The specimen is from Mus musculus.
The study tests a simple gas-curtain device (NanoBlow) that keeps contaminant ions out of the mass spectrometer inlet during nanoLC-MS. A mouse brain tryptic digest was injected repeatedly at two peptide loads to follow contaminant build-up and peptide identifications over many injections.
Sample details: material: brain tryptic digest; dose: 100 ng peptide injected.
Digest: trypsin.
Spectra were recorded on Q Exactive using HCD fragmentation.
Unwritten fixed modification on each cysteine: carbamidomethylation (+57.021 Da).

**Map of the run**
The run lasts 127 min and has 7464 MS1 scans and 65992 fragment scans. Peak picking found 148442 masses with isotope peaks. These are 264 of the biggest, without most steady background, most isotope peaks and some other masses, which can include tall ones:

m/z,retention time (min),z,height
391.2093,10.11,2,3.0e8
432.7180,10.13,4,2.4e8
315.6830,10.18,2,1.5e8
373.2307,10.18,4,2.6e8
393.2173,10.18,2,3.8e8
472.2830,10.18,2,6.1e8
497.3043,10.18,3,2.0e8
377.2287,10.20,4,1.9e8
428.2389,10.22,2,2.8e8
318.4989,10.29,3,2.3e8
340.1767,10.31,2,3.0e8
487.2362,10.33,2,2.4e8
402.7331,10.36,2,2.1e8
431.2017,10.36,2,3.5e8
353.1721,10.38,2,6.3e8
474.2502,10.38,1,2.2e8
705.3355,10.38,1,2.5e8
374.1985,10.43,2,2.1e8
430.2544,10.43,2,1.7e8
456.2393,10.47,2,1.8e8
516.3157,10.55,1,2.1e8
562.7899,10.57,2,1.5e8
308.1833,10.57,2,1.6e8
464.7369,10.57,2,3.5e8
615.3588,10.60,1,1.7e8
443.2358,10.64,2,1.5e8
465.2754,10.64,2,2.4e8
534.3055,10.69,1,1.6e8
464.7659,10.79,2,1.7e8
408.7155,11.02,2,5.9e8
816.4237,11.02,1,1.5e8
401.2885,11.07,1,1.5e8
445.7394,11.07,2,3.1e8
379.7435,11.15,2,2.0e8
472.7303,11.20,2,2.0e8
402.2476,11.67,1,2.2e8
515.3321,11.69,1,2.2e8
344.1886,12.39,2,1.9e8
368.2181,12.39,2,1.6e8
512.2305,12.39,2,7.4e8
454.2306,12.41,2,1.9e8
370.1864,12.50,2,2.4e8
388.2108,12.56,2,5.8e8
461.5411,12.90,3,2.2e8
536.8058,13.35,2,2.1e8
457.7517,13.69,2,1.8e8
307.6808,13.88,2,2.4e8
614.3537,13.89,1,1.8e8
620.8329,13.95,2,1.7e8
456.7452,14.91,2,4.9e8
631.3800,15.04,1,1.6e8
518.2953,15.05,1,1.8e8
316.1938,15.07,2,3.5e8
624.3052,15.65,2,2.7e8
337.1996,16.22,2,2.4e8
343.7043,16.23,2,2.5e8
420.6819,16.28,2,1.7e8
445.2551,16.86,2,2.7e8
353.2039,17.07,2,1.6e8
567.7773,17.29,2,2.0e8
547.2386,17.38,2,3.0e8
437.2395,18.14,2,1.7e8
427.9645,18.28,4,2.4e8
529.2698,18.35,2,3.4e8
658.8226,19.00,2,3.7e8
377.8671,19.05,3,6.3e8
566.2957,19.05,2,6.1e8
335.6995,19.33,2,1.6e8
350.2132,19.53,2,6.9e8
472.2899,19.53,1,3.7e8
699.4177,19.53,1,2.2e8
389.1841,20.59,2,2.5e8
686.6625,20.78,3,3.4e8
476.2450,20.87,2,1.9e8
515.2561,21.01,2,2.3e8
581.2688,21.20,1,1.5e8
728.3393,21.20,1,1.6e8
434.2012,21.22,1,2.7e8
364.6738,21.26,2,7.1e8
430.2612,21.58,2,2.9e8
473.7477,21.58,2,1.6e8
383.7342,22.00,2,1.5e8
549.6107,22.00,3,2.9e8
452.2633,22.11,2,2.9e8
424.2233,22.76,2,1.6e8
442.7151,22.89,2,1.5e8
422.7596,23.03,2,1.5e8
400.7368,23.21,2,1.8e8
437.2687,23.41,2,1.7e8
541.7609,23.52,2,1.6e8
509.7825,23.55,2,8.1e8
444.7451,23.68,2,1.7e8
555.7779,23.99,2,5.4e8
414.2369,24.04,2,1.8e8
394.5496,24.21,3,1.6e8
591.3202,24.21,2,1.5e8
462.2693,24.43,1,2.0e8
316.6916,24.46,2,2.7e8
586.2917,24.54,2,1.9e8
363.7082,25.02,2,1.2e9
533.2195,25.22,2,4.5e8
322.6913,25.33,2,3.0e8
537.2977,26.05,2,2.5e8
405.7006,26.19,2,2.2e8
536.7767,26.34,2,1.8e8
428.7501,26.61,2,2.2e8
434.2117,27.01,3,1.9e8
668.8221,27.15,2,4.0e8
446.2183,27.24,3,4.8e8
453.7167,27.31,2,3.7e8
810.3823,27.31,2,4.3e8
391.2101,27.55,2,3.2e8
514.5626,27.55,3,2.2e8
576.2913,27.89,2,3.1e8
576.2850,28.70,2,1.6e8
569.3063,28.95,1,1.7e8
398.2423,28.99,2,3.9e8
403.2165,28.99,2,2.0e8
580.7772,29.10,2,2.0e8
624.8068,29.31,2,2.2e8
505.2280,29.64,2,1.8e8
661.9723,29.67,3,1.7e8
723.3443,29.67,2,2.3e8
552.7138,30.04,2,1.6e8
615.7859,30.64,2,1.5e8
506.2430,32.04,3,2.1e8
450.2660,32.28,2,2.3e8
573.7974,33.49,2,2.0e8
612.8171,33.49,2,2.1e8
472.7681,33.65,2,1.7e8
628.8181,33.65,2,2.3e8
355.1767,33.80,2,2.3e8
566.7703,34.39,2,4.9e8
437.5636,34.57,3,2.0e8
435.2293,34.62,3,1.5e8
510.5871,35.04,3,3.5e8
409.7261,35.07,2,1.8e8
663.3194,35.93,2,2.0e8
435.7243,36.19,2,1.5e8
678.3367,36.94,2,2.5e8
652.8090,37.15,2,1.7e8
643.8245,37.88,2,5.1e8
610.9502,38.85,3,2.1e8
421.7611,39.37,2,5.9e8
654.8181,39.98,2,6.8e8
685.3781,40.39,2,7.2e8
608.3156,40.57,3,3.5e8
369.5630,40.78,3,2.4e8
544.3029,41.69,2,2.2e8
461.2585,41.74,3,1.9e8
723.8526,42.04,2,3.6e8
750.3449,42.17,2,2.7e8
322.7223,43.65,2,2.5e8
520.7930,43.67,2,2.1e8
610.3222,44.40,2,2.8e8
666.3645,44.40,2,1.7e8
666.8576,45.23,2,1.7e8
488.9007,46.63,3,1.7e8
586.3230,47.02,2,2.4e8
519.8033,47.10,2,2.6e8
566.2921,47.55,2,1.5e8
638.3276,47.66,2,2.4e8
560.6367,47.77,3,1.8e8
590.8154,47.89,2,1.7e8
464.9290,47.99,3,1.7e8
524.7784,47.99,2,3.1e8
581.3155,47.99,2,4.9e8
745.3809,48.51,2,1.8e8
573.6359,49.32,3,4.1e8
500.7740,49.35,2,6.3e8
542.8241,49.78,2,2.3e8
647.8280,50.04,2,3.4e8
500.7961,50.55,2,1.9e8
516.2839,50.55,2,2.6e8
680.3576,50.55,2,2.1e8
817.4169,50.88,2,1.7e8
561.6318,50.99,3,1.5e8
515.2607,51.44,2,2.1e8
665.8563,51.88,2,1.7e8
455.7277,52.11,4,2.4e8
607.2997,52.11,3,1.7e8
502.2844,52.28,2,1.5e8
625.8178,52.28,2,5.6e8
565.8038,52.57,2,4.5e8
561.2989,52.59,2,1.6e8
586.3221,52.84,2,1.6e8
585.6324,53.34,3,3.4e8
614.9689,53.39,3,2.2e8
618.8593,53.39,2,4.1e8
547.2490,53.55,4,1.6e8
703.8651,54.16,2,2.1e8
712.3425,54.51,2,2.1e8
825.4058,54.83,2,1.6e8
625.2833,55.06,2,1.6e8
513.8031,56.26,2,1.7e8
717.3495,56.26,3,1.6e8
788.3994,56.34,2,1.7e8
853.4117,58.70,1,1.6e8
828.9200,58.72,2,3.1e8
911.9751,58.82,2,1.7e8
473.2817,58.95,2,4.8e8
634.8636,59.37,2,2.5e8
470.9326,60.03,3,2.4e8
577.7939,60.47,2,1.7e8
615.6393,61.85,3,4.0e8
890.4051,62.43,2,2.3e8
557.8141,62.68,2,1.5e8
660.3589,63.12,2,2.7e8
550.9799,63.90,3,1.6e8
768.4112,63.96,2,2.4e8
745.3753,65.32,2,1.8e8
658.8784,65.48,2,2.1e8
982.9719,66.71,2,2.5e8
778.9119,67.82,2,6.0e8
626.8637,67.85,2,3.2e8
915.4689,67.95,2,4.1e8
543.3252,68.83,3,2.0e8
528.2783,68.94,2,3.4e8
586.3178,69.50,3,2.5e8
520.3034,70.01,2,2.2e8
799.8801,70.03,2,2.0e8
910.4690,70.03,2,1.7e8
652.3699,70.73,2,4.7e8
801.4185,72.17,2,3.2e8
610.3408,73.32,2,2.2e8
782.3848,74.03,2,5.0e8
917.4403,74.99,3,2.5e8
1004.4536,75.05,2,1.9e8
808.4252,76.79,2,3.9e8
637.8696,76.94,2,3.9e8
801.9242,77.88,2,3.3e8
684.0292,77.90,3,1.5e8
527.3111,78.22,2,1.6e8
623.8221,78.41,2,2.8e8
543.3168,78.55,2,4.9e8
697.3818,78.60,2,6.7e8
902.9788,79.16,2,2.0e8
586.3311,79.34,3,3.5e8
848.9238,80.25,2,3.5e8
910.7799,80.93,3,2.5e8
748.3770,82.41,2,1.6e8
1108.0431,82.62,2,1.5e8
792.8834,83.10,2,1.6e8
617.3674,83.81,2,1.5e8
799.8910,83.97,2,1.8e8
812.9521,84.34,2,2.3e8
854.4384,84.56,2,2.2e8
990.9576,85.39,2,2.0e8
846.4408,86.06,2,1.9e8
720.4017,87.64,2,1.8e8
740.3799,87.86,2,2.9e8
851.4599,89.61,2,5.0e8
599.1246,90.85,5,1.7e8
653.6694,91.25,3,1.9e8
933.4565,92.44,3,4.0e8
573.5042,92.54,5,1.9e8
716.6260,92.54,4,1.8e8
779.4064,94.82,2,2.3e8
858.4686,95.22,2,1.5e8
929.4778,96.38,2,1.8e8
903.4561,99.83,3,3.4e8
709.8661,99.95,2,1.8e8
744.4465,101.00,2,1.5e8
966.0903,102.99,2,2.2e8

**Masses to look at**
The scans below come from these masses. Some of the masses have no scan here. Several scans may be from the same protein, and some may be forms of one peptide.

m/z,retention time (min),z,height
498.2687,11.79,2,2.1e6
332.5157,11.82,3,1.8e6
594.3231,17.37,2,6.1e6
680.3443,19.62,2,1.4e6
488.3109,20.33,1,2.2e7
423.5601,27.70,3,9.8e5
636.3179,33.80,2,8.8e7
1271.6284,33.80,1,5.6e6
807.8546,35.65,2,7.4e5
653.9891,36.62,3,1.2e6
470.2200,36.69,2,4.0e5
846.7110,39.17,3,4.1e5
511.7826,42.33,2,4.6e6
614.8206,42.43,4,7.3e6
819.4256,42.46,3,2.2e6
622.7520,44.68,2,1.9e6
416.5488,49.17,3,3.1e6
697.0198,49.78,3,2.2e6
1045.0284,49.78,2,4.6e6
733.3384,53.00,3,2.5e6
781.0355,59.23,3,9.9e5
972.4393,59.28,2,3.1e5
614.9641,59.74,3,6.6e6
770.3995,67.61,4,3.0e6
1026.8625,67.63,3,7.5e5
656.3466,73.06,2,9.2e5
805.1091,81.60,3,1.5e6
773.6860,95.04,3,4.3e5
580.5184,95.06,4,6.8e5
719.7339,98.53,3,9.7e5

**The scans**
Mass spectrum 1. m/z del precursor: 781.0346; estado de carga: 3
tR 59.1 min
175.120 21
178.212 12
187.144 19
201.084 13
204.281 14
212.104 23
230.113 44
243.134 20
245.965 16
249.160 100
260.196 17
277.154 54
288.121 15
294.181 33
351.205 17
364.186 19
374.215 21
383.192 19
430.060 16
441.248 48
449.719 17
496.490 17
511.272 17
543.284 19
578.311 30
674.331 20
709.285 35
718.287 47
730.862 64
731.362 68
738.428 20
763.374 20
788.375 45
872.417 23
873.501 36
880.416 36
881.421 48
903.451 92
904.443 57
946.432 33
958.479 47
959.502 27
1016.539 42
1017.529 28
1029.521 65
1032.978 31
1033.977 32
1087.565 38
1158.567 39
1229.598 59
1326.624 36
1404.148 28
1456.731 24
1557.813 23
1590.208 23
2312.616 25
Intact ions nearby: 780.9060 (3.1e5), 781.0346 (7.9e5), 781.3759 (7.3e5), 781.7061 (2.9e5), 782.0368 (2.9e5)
Match: LYSSMSDTNLAEAGLNYHAQR
Probability correct: 0.99
Ion assignments:
175.120: y1
249.160: a2
277.154: b2
364.186: b3
374.215: y3
511.272: y4
674.331: y5
788.375: y6
880.416: y16++
958.479: y8
1029.521: y9
1032.978: y19++
1158.567: y10
1229.598: y11
1456.731: y13

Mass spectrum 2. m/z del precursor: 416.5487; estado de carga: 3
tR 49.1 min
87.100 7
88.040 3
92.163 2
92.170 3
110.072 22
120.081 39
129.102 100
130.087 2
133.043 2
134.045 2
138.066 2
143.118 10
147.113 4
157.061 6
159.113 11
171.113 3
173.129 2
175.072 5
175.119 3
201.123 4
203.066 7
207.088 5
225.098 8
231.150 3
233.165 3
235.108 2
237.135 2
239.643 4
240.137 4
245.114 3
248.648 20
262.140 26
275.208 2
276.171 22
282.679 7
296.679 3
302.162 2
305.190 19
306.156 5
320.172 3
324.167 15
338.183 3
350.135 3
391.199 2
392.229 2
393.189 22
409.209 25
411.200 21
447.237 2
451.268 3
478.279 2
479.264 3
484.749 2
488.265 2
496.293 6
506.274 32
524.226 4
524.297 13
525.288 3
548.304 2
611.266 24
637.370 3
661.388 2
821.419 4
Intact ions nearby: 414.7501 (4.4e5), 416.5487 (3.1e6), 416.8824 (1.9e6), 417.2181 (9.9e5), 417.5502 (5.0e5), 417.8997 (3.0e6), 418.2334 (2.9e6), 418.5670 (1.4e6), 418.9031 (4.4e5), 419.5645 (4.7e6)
Match: SVHSLISDFKD
Probability correct: 0.98
Ion assignments:
88.040: imm(D)
110.072: imm(H)
120.081: imm(F)
134.045: y1
159.113: a2
173.129: SL-CO internal
175.072: SD-CO internal
201.123: SL internal
203.066: SD internal
207.088: HS-H2O internal
225.098: HS internal
237.135: VH internal
245.114: y2-NH3
262.140: y2
276.171: FK internal
306.156: b3-H2O
320.172: HSL-H2O internal
324.167: b3
338.183: HSL internal
350.135: SDF internal
391.199: y3-H2O
393.189: b4-H2O
409.209: y3
411.200: b4
451.268: HSLI internal
484.749: b9-H2O++
506.274: b5-H2O
611.266: y5
637.370: b6
821.419: b8-H2O

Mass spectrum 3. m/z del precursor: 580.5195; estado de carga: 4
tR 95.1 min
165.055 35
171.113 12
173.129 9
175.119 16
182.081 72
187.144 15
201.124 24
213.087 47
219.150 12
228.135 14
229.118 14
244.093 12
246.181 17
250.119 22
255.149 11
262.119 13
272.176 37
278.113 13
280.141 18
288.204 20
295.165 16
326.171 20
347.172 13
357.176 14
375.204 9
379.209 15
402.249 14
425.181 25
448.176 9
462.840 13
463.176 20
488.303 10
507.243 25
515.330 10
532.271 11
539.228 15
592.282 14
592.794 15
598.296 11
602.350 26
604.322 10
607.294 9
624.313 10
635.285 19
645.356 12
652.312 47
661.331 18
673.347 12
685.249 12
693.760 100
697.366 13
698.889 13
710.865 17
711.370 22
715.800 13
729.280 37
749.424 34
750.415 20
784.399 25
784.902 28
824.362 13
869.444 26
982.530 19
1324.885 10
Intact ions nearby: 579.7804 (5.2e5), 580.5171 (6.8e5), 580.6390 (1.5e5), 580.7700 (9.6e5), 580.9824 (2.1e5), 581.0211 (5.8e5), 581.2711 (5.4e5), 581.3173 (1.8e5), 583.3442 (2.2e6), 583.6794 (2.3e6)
Match: AAHVFFTDSCPDALFNELVK plus a calcium ion in place of two protons (+37.947 Da), site not determined
Probability correct: 0.90
Ion assignments:
246.181: y2
280.141: b3
357.176: NEL internal
375.204: LFN internal
379.209: b4
488.303: y4
592.282: y10++
602.350: y5
645.356: a6
673.347: b6
693.760: b12++
729.280: b13++
749.424: y6

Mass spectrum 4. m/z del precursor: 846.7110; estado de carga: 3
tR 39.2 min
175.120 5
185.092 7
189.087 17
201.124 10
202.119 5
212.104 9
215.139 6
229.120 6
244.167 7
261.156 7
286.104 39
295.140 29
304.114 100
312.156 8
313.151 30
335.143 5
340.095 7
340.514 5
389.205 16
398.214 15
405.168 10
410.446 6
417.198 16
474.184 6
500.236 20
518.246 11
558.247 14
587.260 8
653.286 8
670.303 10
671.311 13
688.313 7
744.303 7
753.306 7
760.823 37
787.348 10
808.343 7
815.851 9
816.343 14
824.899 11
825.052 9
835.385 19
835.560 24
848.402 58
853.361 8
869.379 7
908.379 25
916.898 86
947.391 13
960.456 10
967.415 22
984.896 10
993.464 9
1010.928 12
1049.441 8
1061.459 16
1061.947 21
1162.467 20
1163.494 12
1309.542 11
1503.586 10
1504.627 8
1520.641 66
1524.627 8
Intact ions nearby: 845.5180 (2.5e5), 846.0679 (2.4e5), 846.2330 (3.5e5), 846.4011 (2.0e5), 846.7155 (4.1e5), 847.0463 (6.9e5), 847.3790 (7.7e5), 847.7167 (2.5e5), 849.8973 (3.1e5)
Match: TSDLTSTPSQPNFNTCTQCHNK
Probability correct: 0.99
Ion assignments:
185.092: PS internal
189.087: b2
201.124: DL-CO internal
212.104: PN internal
215.139: LT internal
229.120: DL internal
261.156: y2
286.104: b3-H2O
295.140: PSQ-H2O internal
304.114: b3
313.151: PSQ internal
335.143: y5-NH3++
389.205: a4
398.214: y3
417.198: b4
500.236: b5-H2O
518.246: b5
558.247: y4
671.311: PSQPNF internal
688.313: b7-H2O
760.823: y12++
787.348: y6
815.851: y13-H2O++
816.343: y13-NH3++
908.379: y15-NH3++
916.898: y15++
947.391: y7
967.415: y16++
1010.928: y17++
1061.459: y18++
1162.467: y9
1309.542: y10
1520.641: y12

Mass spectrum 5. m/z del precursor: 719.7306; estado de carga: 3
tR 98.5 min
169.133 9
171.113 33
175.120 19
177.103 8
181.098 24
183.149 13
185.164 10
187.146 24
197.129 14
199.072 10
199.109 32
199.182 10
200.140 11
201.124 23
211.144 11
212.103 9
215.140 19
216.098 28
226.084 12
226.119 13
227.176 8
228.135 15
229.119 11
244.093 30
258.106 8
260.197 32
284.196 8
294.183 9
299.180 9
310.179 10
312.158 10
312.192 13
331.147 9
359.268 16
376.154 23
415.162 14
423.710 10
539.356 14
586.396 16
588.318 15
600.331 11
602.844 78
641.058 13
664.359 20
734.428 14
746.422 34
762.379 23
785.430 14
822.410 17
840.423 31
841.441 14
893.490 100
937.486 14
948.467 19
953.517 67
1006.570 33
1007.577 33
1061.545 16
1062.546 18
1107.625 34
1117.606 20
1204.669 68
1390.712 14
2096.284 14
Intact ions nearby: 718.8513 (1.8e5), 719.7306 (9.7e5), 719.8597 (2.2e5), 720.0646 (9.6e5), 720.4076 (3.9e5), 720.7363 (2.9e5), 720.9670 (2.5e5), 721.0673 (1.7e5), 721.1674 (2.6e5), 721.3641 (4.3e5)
Match: NEGNKPLSLPTIFCNIVLK
Probability correct: 0.99
Ion assignments:
171.113: PT-CO internal
181.098: PT-H2O internal
183.149: PL-CO internal
187.146: TI-CO internal
197.129: TI-H2O internal
199.109: PT internal
200.140: NI-CO internal
201.124: LS internal
211.144: PL internal
215.140: TI internal
216.098: a2
226.084: b2-H2O
228.135: NI internal
244.093: b2
260.197: y2
294.183: LPT-H2O internal
312.192: LPT internal
359.268: y3
415.162: b4
586.396: y5
602.844: y10++
746.422: y6
822.410: b8-H2O
840.423: b8
893.490: y7
953.517: b9
1006.570: y8
1007.577: y8 iso1
1107.625: y9
1204.669: y10

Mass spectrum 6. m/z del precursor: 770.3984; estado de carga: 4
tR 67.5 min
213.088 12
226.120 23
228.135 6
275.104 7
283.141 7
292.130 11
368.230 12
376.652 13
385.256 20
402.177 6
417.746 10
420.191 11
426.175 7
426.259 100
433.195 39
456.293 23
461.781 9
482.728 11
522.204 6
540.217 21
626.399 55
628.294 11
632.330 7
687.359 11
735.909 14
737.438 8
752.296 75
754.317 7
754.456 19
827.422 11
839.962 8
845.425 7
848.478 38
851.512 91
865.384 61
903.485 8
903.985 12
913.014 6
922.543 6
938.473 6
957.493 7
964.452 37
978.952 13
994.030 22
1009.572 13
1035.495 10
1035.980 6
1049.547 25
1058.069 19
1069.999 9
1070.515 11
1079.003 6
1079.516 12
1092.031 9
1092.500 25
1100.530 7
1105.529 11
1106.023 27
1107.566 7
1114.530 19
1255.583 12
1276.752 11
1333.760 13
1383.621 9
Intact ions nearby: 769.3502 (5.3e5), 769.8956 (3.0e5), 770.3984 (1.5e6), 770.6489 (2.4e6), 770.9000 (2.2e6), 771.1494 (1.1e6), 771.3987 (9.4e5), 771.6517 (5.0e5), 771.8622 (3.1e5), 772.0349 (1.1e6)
Match: HGSGSGGPDLVQYQPQHGPGLSAPQGLAPLR
Probability correct: 0.99
Ion assignments:
213.088: PD internal
226.120: QP internal
228.135: VQ internal
283.141: PQG internal
292.130: QY internal
368.230: y3-NH3
376.652: b9++
385.256: y3
417.746: y8-NH3++
420.191: QYQ internal
426.175: b5
426.259: y8++
433.195: b10++
456.293: y4
461.781: y9++
482.728: b11++
522.204: b7-H2O
540.217: b7
626.399: y6
628.294: b13++
735.909: y15++
737.438: y7-NH3
752.296: b9
754.456: y7
839.962: y17-NH3++
848.478: y17++
851.512: y8
865.384: b10
903.485: y18-H2O++
903.985: y18-NH3++
922.543: y9
964.452: b11
978.952: b20++
994.030: y19++
1009.572: y10
1035.495: b21++
1049.547: y20-NH3++
1058.069: y20++
1069.999: b22-H2O++
1079.003: b22++
1092.500: b12
1105.529: b23-H2O++
1106.023: b23-NH3++
1114.530: b23++
1255.583: b13
1276.752: y13
1333.760: y14
1383.621: b14

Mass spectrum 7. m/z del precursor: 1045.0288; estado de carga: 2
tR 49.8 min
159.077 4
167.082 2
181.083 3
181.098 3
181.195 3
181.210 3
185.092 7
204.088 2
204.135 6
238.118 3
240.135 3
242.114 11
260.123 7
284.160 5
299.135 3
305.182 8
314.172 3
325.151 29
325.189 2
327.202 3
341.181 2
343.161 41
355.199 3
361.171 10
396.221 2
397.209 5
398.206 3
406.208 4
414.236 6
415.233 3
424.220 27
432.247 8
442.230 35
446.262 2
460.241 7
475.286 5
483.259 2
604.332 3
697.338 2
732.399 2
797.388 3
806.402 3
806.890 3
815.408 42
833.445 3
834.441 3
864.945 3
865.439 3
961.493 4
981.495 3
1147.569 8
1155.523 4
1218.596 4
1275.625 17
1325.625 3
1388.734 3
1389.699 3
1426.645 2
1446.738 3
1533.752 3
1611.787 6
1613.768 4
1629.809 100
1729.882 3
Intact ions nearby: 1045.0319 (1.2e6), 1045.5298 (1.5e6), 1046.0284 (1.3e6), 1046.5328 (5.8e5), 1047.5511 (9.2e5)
Match: SATTVPSGLGAGEQTQEGLTGK
Probability correct: 0.99
Ion assignments:
159.077: b2
167.082: PS-H2O internal
185.092: PS internal
204.135: y2
242.114: b3-H2O
260.123: b3
284.160: VPS internal
305.182: y3
341.181: VPSG internal
343.161: b4-H2O
355.199: PSGL internal
361.171: b4
432.247: a5
442.230: b5-H2O
460.241: b5
475.286: y5
483.259: PSGLGA internal
604.332: y6
732.399: y7
806.402: y17-H2O++
806.890: y17-NH3++
815.408: y17++
833.445: y8
864.945: y18++
865.439: y18++ iso1
961.493: y9
981.495: b12-H2O
1147.569: y11
1218.596: y12
1275.625: y13
1611.787: y17-H2O
1629.809: y17

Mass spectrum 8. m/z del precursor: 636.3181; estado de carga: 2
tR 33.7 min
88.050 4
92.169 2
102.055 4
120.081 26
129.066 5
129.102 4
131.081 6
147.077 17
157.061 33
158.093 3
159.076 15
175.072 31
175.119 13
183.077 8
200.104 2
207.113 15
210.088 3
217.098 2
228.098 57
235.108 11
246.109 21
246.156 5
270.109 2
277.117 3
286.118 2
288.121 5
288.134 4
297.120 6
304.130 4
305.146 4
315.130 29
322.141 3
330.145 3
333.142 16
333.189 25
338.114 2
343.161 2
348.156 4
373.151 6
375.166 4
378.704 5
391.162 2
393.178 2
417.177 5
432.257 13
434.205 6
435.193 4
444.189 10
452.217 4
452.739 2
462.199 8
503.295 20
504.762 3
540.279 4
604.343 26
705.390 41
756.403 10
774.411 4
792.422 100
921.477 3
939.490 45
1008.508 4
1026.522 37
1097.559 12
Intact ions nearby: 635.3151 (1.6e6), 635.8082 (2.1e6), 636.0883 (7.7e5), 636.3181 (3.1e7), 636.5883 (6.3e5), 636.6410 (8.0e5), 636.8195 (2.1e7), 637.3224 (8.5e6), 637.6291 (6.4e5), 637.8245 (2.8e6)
Match: SSASFSTTAVSAR
Probability correct: 0.99
Ion assignments:
120.081: imm(F)
131.081: SA-CO internal
147.077: a2
157.061: b2-H2O
158.093: y1-NH3
159.076: SA internal
175.072: b2
175.119: y1
207.113: SF-CO internal
217.098: SF-H2O internal
228.098: b3-H2O
235.108: SF internal
246.109: b3
246.156: y2
304.130: SFS-H2O internal
305.146: a4
315.130: b4-H2O
322.141: SFS internal
333.142: b4
333.189: y3
393.178: SASF internal
432.257: y4
462.199: b5-H2O
503.295: y5
504.762: y10-H2O++
540.279: y11-H2O++
604.343: y6
705.390: y7
774.411: y8-H2O
792.422: y8
921.477: y9-H2O
939.490: y9
1008.508: y10-H2O
1026.522: y10
1097.559: y11

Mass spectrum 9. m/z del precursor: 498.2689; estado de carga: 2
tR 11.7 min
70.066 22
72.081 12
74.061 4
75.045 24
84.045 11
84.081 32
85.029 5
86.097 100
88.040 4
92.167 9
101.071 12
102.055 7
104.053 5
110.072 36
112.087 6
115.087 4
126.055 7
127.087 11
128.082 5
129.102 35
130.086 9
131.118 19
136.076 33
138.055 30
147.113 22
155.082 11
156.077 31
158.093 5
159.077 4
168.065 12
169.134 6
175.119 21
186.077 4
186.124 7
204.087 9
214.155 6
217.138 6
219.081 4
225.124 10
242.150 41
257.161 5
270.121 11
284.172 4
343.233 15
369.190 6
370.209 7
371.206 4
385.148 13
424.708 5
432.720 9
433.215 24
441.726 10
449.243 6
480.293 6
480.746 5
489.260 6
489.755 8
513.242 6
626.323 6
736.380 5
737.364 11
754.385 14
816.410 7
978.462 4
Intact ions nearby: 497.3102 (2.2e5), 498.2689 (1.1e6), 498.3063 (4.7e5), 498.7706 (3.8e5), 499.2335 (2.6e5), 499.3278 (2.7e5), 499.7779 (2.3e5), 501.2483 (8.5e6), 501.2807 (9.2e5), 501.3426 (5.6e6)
Match: LQQHAAAEK
Probability correct: 0.98
Ion assignments:
84.045: imm(E-H2O)
84.081: imm(K-NH3)
86.097: imm(L/I)
101.071: imm(Q)
102.055: imm(E)
110.072: imm(H)
129.102: y1-H2O
130.086: y1-NH3
147.113: y1
214.155: a2
225.124: b2-NH3
242.150: b2
370.209: b3
432.720: y8-H2O++
433.215: y8-NH3++
441.726: y8++
489.755: p-NH3++
626.323: y6
736.380: y7-H2O
737.364: y7-NH3
754.385: y7

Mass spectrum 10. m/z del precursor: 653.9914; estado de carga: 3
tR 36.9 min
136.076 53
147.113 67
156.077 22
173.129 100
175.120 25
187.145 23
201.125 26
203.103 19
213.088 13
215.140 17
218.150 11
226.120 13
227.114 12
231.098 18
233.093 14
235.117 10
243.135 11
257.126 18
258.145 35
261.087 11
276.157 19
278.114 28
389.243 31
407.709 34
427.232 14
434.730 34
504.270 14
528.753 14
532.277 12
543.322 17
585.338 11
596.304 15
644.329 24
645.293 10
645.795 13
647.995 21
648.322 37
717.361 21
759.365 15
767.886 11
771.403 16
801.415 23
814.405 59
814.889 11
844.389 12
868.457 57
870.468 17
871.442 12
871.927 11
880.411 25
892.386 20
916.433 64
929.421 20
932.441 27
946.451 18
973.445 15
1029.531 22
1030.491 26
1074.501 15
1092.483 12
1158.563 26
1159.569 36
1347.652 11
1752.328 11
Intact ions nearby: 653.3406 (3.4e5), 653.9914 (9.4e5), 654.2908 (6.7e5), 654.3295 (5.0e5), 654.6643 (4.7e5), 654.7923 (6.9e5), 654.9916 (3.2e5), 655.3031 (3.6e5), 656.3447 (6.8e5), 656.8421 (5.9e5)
Match: TVSTSHSGSFTPNNPDLAK
Probability correct: 0.90
Ion assignments:
147.113: y1
173.129: a2
201.125: b2
218.150: y2
434.730: y8++
543.322: y5
648.322: p-NH3+++
771.403: y7
844.389: b9
868.457: y8
880.411: y17++
973.445: b10-H2O
1074.501: b11-H2O
1092.483: b11
1347.652: y13

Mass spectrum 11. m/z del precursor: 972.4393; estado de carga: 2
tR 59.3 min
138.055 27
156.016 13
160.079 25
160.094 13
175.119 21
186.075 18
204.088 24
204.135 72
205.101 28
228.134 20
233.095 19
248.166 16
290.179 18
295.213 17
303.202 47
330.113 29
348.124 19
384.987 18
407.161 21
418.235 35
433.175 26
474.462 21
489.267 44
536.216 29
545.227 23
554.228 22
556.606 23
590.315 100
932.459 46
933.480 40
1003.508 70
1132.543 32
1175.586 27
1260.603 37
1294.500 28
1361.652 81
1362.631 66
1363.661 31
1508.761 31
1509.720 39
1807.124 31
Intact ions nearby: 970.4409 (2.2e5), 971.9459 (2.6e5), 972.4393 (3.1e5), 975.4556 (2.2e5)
Match: MTDSFTEQADQVTADVGK picked at isotope +1
Probability correct: 0.75
Not ruled out: MTDSFTEQ(deam)ADQVTADVGK 0.10
Deamidation and a 13C precursor both add about 1 Da.
Ion assignments for the first candidate:
204.135: y2
205.101: a2
228.134: QV internal
233.095: b2
303.202: y3
330.113: b3-H2O
348.124: b3
418.235: y4
489.267: y5
590.315: y6
932.459: y9
1003.508: y10
1260.603: y12
1361.652: y13

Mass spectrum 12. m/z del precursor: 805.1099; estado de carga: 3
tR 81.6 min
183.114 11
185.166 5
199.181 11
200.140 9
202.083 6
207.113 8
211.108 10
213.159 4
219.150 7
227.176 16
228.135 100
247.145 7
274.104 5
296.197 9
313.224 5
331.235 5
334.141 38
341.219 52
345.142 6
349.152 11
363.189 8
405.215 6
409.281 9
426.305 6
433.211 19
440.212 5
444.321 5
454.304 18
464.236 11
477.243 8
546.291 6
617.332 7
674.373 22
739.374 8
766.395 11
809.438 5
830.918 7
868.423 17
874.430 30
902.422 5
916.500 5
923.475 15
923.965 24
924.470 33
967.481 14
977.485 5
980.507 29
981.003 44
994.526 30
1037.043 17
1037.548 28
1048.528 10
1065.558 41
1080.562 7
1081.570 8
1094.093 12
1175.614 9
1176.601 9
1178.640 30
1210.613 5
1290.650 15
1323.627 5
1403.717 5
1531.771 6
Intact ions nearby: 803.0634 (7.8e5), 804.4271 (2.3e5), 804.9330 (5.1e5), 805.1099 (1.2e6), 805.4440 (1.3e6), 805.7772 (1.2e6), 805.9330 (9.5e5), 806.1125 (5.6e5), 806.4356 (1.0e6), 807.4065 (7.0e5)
Match: LNIIIVSEGAIDMQNKPITSEK
Probability correct: 0.99
Ion assignments:
185.166: IV-CO internal
199.181: II-CO internal
200.140: a2
211.108: b2-NH3
213.159: IV internal
227.176: II internal
228.135: b2
274.104: SEG internal
313.224: a3
341.219: b3
345.142: SEGA internal
363.189: y3
426.305: a4
454.304: b4
464.236: y4
674.373: y6
766.395: y14++
830.918: y15++
874.430: y16++
916.500: y8
923.965: y17++
924.470: y17++ iso1
980.507: y18++
981.003: y18++ iso1
1037.043: y19++
1037.548: y19++ iso1
1175.614: y10
1290.650: y11
1403.717: y12
1531.771: y14
Likely interfering peptide: ADFVLAANSYDLAIK (2+, m/z 805.93): y3 331.235, b3 334.141, b4 433.211, y4 444.321, b5 546.291, b6 617.332, y7 809.438, y9 994.526, y10 1065.558, y11 1178.640

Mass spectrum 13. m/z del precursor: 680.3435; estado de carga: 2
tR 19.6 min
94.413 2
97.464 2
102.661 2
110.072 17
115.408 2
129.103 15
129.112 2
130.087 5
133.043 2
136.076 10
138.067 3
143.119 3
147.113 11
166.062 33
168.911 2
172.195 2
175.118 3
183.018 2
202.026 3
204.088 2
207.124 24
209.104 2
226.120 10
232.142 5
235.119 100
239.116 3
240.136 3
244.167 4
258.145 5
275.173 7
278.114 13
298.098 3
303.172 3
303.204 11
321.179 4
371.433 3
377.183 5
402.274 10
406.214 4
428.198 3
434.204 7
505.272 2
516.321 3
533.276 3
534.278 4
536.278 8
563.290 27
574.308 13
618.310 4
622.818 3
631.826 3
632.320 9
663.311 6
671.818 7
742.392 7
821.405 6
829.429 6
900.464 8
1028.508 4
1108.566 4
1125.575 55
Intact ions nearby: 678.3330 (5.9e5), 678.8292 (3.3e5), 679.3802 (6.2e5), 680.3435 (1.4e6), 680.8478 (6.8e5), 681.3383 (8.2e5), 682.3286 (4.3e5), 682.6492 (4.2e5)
Match: PHPQASPAPAMQK
Probability correct: 0.99
Ion assignments:
110.072: imm(H)
129.103: y1-H2O
130.087: y1-NH3
147.113: y1
207.124: a2
226.120: PQ internal
235.119: b2
240.136: APA internal
258.145: y2-NH3
275.173: y2
406.214: y3
428.198: PAMQ internal
563.290: y11++
574.308: y5
618.310: b6
622.818: y12-H2O++
631.826: y12++
742.392: y7
829.429: y8
900.464: y9
1028.508: y10
1108.566: y11-NH3
1125.575: y11

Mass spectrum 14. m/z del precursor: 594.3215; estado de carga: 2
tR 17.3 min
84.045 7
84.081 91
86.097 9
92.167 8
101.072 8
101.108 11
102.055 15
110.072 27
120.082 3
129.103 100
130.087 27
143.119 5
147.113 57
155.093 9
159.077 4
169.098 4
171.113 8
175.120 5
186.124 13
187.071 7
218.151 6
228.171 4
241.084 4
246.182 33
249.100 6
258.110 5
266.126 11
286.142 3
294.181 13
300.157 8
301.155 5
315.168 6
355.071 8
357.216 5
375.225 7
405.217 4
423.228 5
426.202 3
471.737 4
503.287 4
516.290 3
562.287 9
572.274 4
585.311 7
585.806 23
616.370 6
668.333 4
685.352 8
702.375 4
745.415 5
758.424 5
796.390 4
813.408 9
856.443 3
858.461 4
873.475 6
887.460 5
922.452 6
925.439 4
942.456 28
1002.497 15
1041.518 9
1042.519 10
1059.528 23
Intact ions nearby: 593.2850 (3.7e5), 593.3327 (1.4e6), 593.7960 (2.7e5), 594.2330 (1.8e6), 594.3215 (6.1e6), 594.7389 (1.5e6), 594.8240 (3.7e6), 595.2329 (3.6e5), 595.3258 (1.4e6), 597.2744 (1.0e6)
Match: KGEQELQEVK
Probability correct: 0.99
Ion assignments:
84.045: imm(E-H2O)
84.081: imm(K-NH3)
86.097: imm(L/I)
101.072: imm(Q)
101.108: a1
102.055: imm(E)
129.103: y1-H2O
130.087: y1-NH3
147.113: y1
159.077: GE-CO internal
169.098: b2-NH3
186.124: b2
187.071: GE internal
228.171: y2-H2O
246.182: y2
258.110: EQ internal
315.168: b3
357.216: y3-H2O
375.225: y3
426.202: b4-NH3
471.737: b8++
503.287: y4
572.274: b5
585.311: p-H2O++
585.806: p-NH3++
616.370: y5
668.333: b6-NH3
685.352: b6
745.415: y6
796.390: b7-NH3
813.408: b7
856.443: y7-NH3
873.475: y7
925.439: b8-NH3
942.456: b8
1002.497: y8
1041.518: b9
1042.519: y9-NH3
1059.528: y9

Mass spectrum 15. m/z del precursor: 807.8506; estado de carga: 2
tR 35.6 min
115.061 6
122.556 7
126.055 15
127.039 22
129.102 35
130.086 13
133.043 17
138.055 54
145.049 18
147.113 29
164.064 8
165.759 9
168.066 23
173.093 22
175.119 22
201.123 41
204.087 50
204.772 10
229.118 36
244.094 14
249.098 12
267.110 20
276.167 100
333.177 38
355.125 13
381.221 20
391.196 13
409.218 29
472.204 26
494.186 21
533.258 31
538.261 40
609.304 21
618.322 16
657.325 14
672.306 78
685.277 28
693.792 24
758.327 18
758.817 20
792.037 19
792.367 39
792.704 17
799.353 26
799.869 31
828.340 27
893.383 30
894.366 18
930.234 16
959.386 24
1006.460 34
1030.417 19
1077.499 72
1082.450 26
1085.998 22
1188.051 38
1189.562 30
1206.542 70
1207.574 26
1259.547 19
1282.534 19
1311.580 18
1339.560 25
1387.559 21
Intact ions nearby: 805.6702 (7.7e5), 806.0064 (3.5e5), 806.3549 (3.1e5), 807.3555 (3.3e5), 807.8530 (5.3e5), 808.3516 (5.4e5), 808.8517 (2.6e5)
Match: VEQDLAMGTDAEGEK plus a sodium ion in place of a proton (+21.982 Da), site not determined
Probability correct: 0.90
Ion assignments:
129.102: y1-H2O
130.086: y1-NH3
147.113: y1
201.123: a2
229.118: b2
333.177: y3
472.204: b4
533.258: y5
685.277: y13-NH3++
693.792: y13++
758.327: y14++
828.340: y8
959.386: y9
1030.417: y10
1082.450: b10
1282.534: b12
1339.560: b13

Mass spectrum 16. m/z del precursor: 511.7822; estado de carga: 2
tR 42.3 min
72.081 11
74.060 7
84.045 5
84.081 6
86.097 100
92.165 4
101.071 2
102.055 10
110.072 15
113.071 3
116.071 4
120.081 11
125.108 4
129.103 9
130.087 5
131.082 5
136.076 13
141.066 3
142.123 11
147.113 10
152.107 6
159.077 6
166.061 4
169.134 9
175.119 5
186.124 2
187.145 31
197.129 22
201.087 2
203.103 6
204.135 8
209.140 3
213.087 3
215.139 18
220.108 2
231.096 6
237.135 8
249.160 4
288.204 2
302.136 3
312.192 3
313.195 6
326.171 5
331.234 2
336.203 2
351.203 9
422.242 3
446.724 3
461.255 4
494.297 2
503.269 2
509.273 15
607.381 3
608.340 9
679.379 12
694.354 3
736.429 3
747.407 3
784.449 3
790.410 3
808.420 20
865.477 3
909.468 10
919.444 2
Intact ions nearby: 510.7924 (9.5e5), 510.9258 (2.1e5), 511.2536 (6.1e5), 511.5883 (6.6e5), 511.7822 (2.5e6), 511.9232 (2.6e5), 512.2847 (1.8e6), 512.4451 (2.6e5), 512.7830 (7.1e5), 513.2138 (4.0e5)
Match: LTEAVSAFGK
Probability correct: 0.99
Ion assignments:
72.081: imm(V)
74.060: imm(T)
84.045: imm(E-H2O)
84.081: imm(K-NH3)
86.097: imm(L/I)
102.055: imm(E)
120.081: imm(F)
129.103: y1-H2O
130.087: y1-NH3
131.082: SA-CO internal
141.066: SA-H2O internal
147.113: y1
159.077: SA internal
186.124: y2-H2O
187.145: a2
197.129: b2-H2O
201.087: EA internal
203.103: TE-CO internal
204.135: y2
213.087: TE-H2O internal
215.139: b2
231.096: TE internal
302.136: TEA internal
326.171: b3-H2O
351.203: y3
422.242: y4
446.724: y9-NH3++
503.269: p-NH3++
509.273: y5
608.340: y6
679.379: y7
790.410: y8-H2O
808.420: y8
909.468: y9

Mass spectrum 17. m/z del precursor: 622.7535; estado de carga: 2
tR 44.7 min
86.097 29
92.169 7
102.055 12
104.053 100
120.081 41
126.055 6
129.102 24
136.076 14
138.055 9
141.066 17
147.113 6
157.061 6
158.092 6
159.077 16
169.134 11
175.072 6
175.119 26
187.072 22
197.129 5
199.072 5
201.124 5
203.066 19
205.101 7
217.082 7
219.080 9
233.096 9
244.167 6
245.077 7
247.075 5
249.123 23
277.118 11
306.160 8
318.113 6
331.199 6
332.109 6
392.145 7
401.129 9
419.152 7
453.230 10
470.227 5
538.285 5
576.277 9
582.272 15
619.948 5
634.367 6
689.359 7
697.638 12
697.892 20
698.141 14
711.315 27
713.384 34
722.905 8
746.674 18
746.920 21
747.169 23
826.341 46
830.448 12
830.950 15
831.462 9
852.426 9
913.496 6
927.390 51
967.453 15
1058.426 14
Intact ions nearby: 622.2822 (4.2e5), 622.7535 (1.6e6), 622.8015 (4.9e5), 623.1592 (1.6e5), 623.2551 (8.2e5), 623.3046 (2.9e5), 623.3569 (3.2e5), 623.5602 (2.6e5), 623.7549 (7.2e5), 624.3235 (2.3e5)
Match: ADMTDEEFMR
Probability correct: 0.99
Ion assignments:
102.055: imm(E)
104.053: imm(M)
120.081: imm(F)
158.092: y1-NH3
159.077: a2
175.119: y1
187.072: b2
199.072: TD-H2O internal
205.101: MT-CO internal
217.082: TD internal
219.080: DM-CO internal
233.096: MT internal
245.077: DE internal
247.075: DM internal
249.123: EF-CO internal
277.118: EF internal
306.160: y2
318.113: b3
453.230: y3
582.272: y4
711.315: y5
826.341: y6
927.390: y7
1058.426: y8

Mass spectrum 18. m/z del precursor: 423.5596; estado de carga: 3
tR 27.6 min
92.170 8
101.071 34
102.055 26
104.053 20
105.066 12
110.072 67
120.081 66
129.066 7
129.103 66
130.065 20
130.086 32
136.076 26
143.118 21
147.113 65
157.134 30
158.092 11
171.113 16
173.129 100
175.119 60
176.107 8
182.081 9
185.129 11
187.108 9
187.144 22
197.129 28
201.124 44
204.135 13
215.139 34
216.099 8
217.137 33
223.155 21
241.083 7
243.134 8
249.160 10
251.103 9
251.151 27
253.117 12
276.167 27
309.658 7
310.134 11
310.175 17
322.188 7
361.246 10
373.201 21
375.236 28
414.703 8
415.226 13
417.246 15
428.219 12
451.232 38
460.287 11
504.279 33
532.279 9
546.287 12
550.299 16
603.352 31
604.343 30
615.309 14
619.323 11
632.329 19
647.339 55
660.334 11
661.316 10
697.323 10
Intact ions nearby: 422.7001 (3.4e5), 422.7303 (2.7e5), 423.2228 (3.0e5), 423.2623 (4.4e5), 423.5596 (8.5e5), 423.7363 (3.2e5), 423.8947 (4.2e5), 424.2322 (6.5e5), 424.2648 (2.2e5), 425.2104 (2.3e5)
Match: HIAEVSQEVTR
Probability correct: 0.99
Ion assignments:
101.071: imm(Q)
102.055: imm(E)
110.072: imm(H)
158.092: y1-NH3
175.119: y1
223.155: a2
251.151: b2
276.167: y2
322.188: b3
375.236: y3
451.232: b4
504.279: y4
550.299: b5
615.309: y5-NH3
619.323: b6-H2O

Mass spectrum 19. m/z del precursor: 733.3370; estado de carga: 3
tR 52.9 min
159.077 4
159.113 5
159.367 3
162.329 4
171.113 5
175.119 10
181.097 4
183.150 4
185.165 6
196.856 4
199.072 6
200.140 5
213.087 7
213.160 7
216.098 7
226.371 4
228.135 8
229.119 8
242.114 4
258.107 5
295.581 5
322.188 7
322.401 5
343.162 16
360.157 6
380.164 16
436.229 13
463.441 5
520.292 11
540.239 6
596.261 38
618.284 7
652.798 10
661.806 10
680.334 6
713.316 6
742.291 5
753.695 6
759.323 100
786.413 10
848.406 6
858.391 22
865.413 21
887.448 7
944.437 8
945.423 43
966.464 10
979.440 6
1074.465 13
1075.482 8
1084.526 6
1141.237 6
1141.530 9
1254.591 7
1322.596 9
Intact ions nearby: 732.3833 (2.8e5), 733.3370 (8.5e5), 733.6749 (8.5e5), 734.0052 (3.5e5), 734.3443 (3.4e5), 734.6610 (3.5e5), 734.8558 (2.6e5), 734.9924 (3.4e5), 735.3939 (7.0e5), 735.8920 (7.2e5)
Match: GGLDVTHGQTGTESVYCNFR
Probability correct: 0.99
Ion assignments:
159.077: TG internal
171.113: GL internal
175.119: y1
200.140: a3
228.135: b3
229.119: LD internal
322.188: y2
343.162: b4
380.164: y5++
436.229: y3
596.261: y4
618.284: b13-H2O++
661.806: b14-H2O++
680.334: b7
742.291: y5-NH3
759.323: y5
858.391: y6
865.413: b9
945.423: y7
966.464: b10
1074.465: y8
1322.596: b14-H2O

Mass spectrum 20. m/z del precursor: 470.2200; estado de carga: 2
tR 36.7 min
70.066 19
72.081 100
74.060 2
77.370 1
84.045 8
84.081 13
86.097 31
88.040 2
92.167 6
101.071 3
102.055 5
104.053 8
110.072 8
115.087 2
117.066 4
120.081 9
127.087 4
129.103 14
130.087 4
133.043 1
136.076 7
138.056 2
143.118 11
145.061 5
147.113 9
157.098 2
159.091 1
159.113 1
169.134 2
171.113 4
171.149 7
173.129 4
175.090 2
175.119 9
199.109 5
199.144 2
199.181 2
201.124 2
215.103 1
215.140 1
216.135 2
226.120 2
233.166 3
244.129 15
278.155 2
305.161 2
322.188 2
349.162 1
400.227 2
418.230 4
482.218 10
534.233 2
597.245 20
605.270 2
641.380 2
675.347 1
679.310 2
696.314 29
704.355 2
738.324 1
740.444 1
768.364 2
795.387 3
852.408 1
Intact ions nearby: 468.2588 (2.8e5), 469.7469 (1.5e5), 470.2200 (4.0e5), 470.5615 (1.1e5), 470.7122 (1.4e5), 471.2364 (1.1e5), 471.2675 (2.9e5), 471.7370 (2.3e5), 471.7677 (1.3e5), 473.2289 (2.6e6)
Match: SGVVDCFR
Probability correct: 0.99
Ion assignments:
72.081: imm(V)
88.040: imm(D)
117.066: a2
120.081: imm(F)
129.103: GV-CO internal
133.043: imm(C(cam))
145.061: b2
157.098: GV internal
171.149: VV-CO internal
175.119: y1
199.144: VV internal
215.103: VD internal
216.135: a3
226.120: b3-H2O
244.129: b3
305.161: y2-NH3
322.188: y2
482.218: y3
597.245: y4
696.314: y5
795.387: y6
852.408: y7

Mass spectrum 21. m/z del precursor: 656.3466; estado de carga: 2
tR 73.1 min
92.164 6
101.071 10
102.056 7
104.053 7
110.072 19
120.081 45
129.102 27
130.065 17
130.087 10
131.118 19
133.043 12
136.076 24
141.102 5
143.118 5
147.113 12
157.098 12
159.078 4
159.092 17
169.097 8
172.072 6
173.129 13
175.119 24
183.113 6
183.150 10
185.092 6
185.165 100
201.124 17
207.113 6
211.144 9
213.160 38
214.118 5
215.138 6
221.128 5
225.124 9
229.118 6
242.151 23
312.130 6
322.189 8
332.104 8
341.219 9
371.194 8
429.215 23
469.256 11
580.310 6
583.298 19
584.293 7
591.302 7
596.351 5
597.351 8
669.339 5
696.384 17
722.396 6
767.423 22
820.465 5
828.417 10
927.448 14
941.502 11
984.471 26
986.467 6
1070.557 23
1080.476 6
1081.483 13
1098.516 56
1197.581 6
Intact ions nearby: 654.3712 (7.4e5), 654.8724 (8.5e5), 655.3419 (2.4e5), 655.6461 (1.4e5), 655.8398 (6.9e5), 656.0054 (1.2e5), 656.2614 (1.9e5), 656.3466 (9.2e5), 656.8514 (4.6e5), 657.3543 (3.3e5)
Match: LVNGCALNFFR picked at isotope +1
Probability correct: 0.90
Not ruled out: LQELTFLYER 0.05
Different peptides fit this precursor.
Ion assignments for the first candidate:
120.081: imm(F)
133.043: imm(C(cam))
172.072: NG internal
175.119: y1
185.165: a2
213.160: b2
214.118: VN internal
322.189: y2
332.104: NGC internal
469.256: y3
583.298: y4
696.384: y5
767.423: y6
927.448: y7
984.471: y8
1081.483: y9-NH3
1098.516: y9
1197.581: y10

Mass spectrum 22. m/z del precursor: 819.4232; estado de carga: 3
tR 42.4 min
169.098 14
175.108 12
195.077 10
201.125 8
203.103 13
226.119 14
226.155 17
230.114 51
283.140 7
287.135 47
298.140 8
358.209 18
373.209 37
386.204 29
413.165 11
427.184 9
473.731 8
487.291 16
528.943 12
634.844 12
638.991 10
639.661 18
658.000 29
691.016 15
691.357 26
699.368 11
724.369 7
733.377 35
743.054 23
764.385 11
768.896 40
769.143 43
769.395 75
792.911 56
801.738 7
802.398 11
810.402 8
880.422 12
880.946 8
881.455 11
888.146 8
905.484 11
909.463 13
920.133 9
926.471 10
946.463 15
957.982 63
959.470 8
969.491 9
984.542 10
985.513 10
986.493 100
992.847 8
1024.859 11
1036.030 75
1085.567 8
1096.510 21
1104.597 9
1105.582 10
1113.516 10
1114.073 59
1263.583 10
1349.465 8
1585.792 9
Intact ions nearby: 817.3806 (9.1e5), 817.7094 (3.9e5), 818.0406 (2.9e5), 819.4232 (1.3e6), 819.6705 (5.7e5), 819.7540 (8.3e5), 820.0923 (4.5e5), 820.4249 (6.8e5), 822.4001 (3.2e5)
Match: TQGVVGPGPHEEQRPYPQGLPGR
Probability correct: 0.90
Ion assignments:
230.114: b2
283.140: PQG internal
287.135: b3
358.209: a4
386.204: b4
634.844: y11++
699.368: y12++
743.054: y21+++
880.946: y15++
881.455: y15++ iso1
909.463: y16++
957.982: y17++
986.493: y18++
1036.030: y19++
1085.567: y20++
1114.073: y21++

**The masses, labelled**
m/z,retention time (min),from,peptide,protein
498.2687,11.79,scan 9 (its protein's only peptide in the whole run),LQQHAAAEK,Ankrd6 (rests on one peptide)
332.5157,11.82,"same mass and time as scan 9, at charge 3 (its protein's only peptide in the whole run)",LQQHAAAEK,Ankrd6 (rests on one peptide)
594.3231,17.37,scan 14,KGEQELQEVK,Slc1a4
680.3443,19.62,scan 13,PHPQASPAPAMQK,Bsn
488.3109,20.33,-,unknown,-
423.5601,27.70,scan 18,HIAEVSQEVTR,Stxbp1
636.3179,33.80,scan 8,SSASFSTTAVSAR,Stxbp1
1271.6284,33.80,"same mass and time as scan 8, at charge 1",SSASFSTTAVSAR,Stxbp1
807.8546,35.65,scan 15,"VEQDLAMGTDAEGEK and a sodium ion in place of a proton (+21.982 Da), position not fixed by the fragments",Stxbp1
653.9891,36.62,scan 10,TVSTSHSGSFTPNNPDLAK,Rap1gap
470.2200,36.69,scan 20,SGVVDCFR,Slc25a12
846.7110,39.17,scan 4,TSDLTSTPSQPNFNTCTQCHNK,Bsn
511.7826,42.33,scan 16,LTEAVSAFGK,Bsn
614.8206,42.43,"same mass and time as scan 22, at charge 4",TQGVVGPGPHEEQRPYPQGLPGR,Bsn
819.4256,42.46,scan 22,TQGVVGPGPHEEQRPYPQGLPGR,Bsn
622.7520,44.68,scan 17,ADMTDEEFMR,Bsn
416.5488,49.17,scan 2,SVHSLISDFKD,Stxbp1
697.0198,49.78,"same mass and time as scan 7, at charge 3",SATTVPSGLGAGEQTQEGLTGK,Bsn
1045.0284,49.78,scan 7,SATTVPSGLGAGEQTQEGLTGK,Bsn
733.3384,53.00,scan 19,GGLDVTHGQTGTESVYCNFR,Rap1gap
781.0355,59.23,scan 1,LYSSMSDTNLAEAGLNYHAQR,Bsn
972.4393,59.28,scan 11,MTDSFTEQADQVTADVGK picked at isotope +1 (uncertain),Qdpr
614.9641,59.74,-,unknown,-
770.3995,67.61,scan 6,HGSGSGGPDLVQYQPQHGPGLSAPQGLAPLR,Bsn
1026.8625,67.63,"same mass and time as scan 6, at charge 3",HGSGSGGPDLVQYQPQHGPGLSAPQGLAPLR,Bsn
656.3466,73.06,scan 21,LVNGCALNFFR picked at isotope +1,Ndufa8
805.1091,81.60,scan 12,LNIIIVSEGAIDMQNKPITSEK,Pfkp
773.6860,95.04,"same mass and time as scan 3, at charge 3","AAHVFFTDSCPDALFNELVK, carrying a calcium ion in place of two protons (+37.947 Da) at an undetermined site",Stxbp1
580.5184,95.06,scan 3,"AAHVFFTDSCPDALFNELVK and a calcium ion in place of two protons (+37.947 Da), position not fixed by the fragments",Stxbp1
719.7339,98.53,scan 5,NEGNKPLSLPTIFCNIVLK,Plcb4

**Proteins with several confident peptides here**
- Scans 1, 4, 6, 7, 13, 16, 17 and 22: 8 peptides of Protein bassoon (Bsn, O88737). These scans cover residues 172-193, 326-347, 849-858, 1962-2005, 2120-2150, 3690-3702 and 3927-3936 of its 3942 residues.
- Scans 2, 3, 8, 15 and 18: 5 peptides of Syntaxin-binding protein 1 (Stxbp1, O08599). These scans cover residues 83-93, 101-120, 295-305, 368-382 and 506-518 of its 594 residues.
- Scans 10 and 19: 2 peptides of Rap1 GTPase-activating protein 1 (Rap1gap, A2ALS5). These scans cover residues 241-260 and 454-472 of its 663 residues.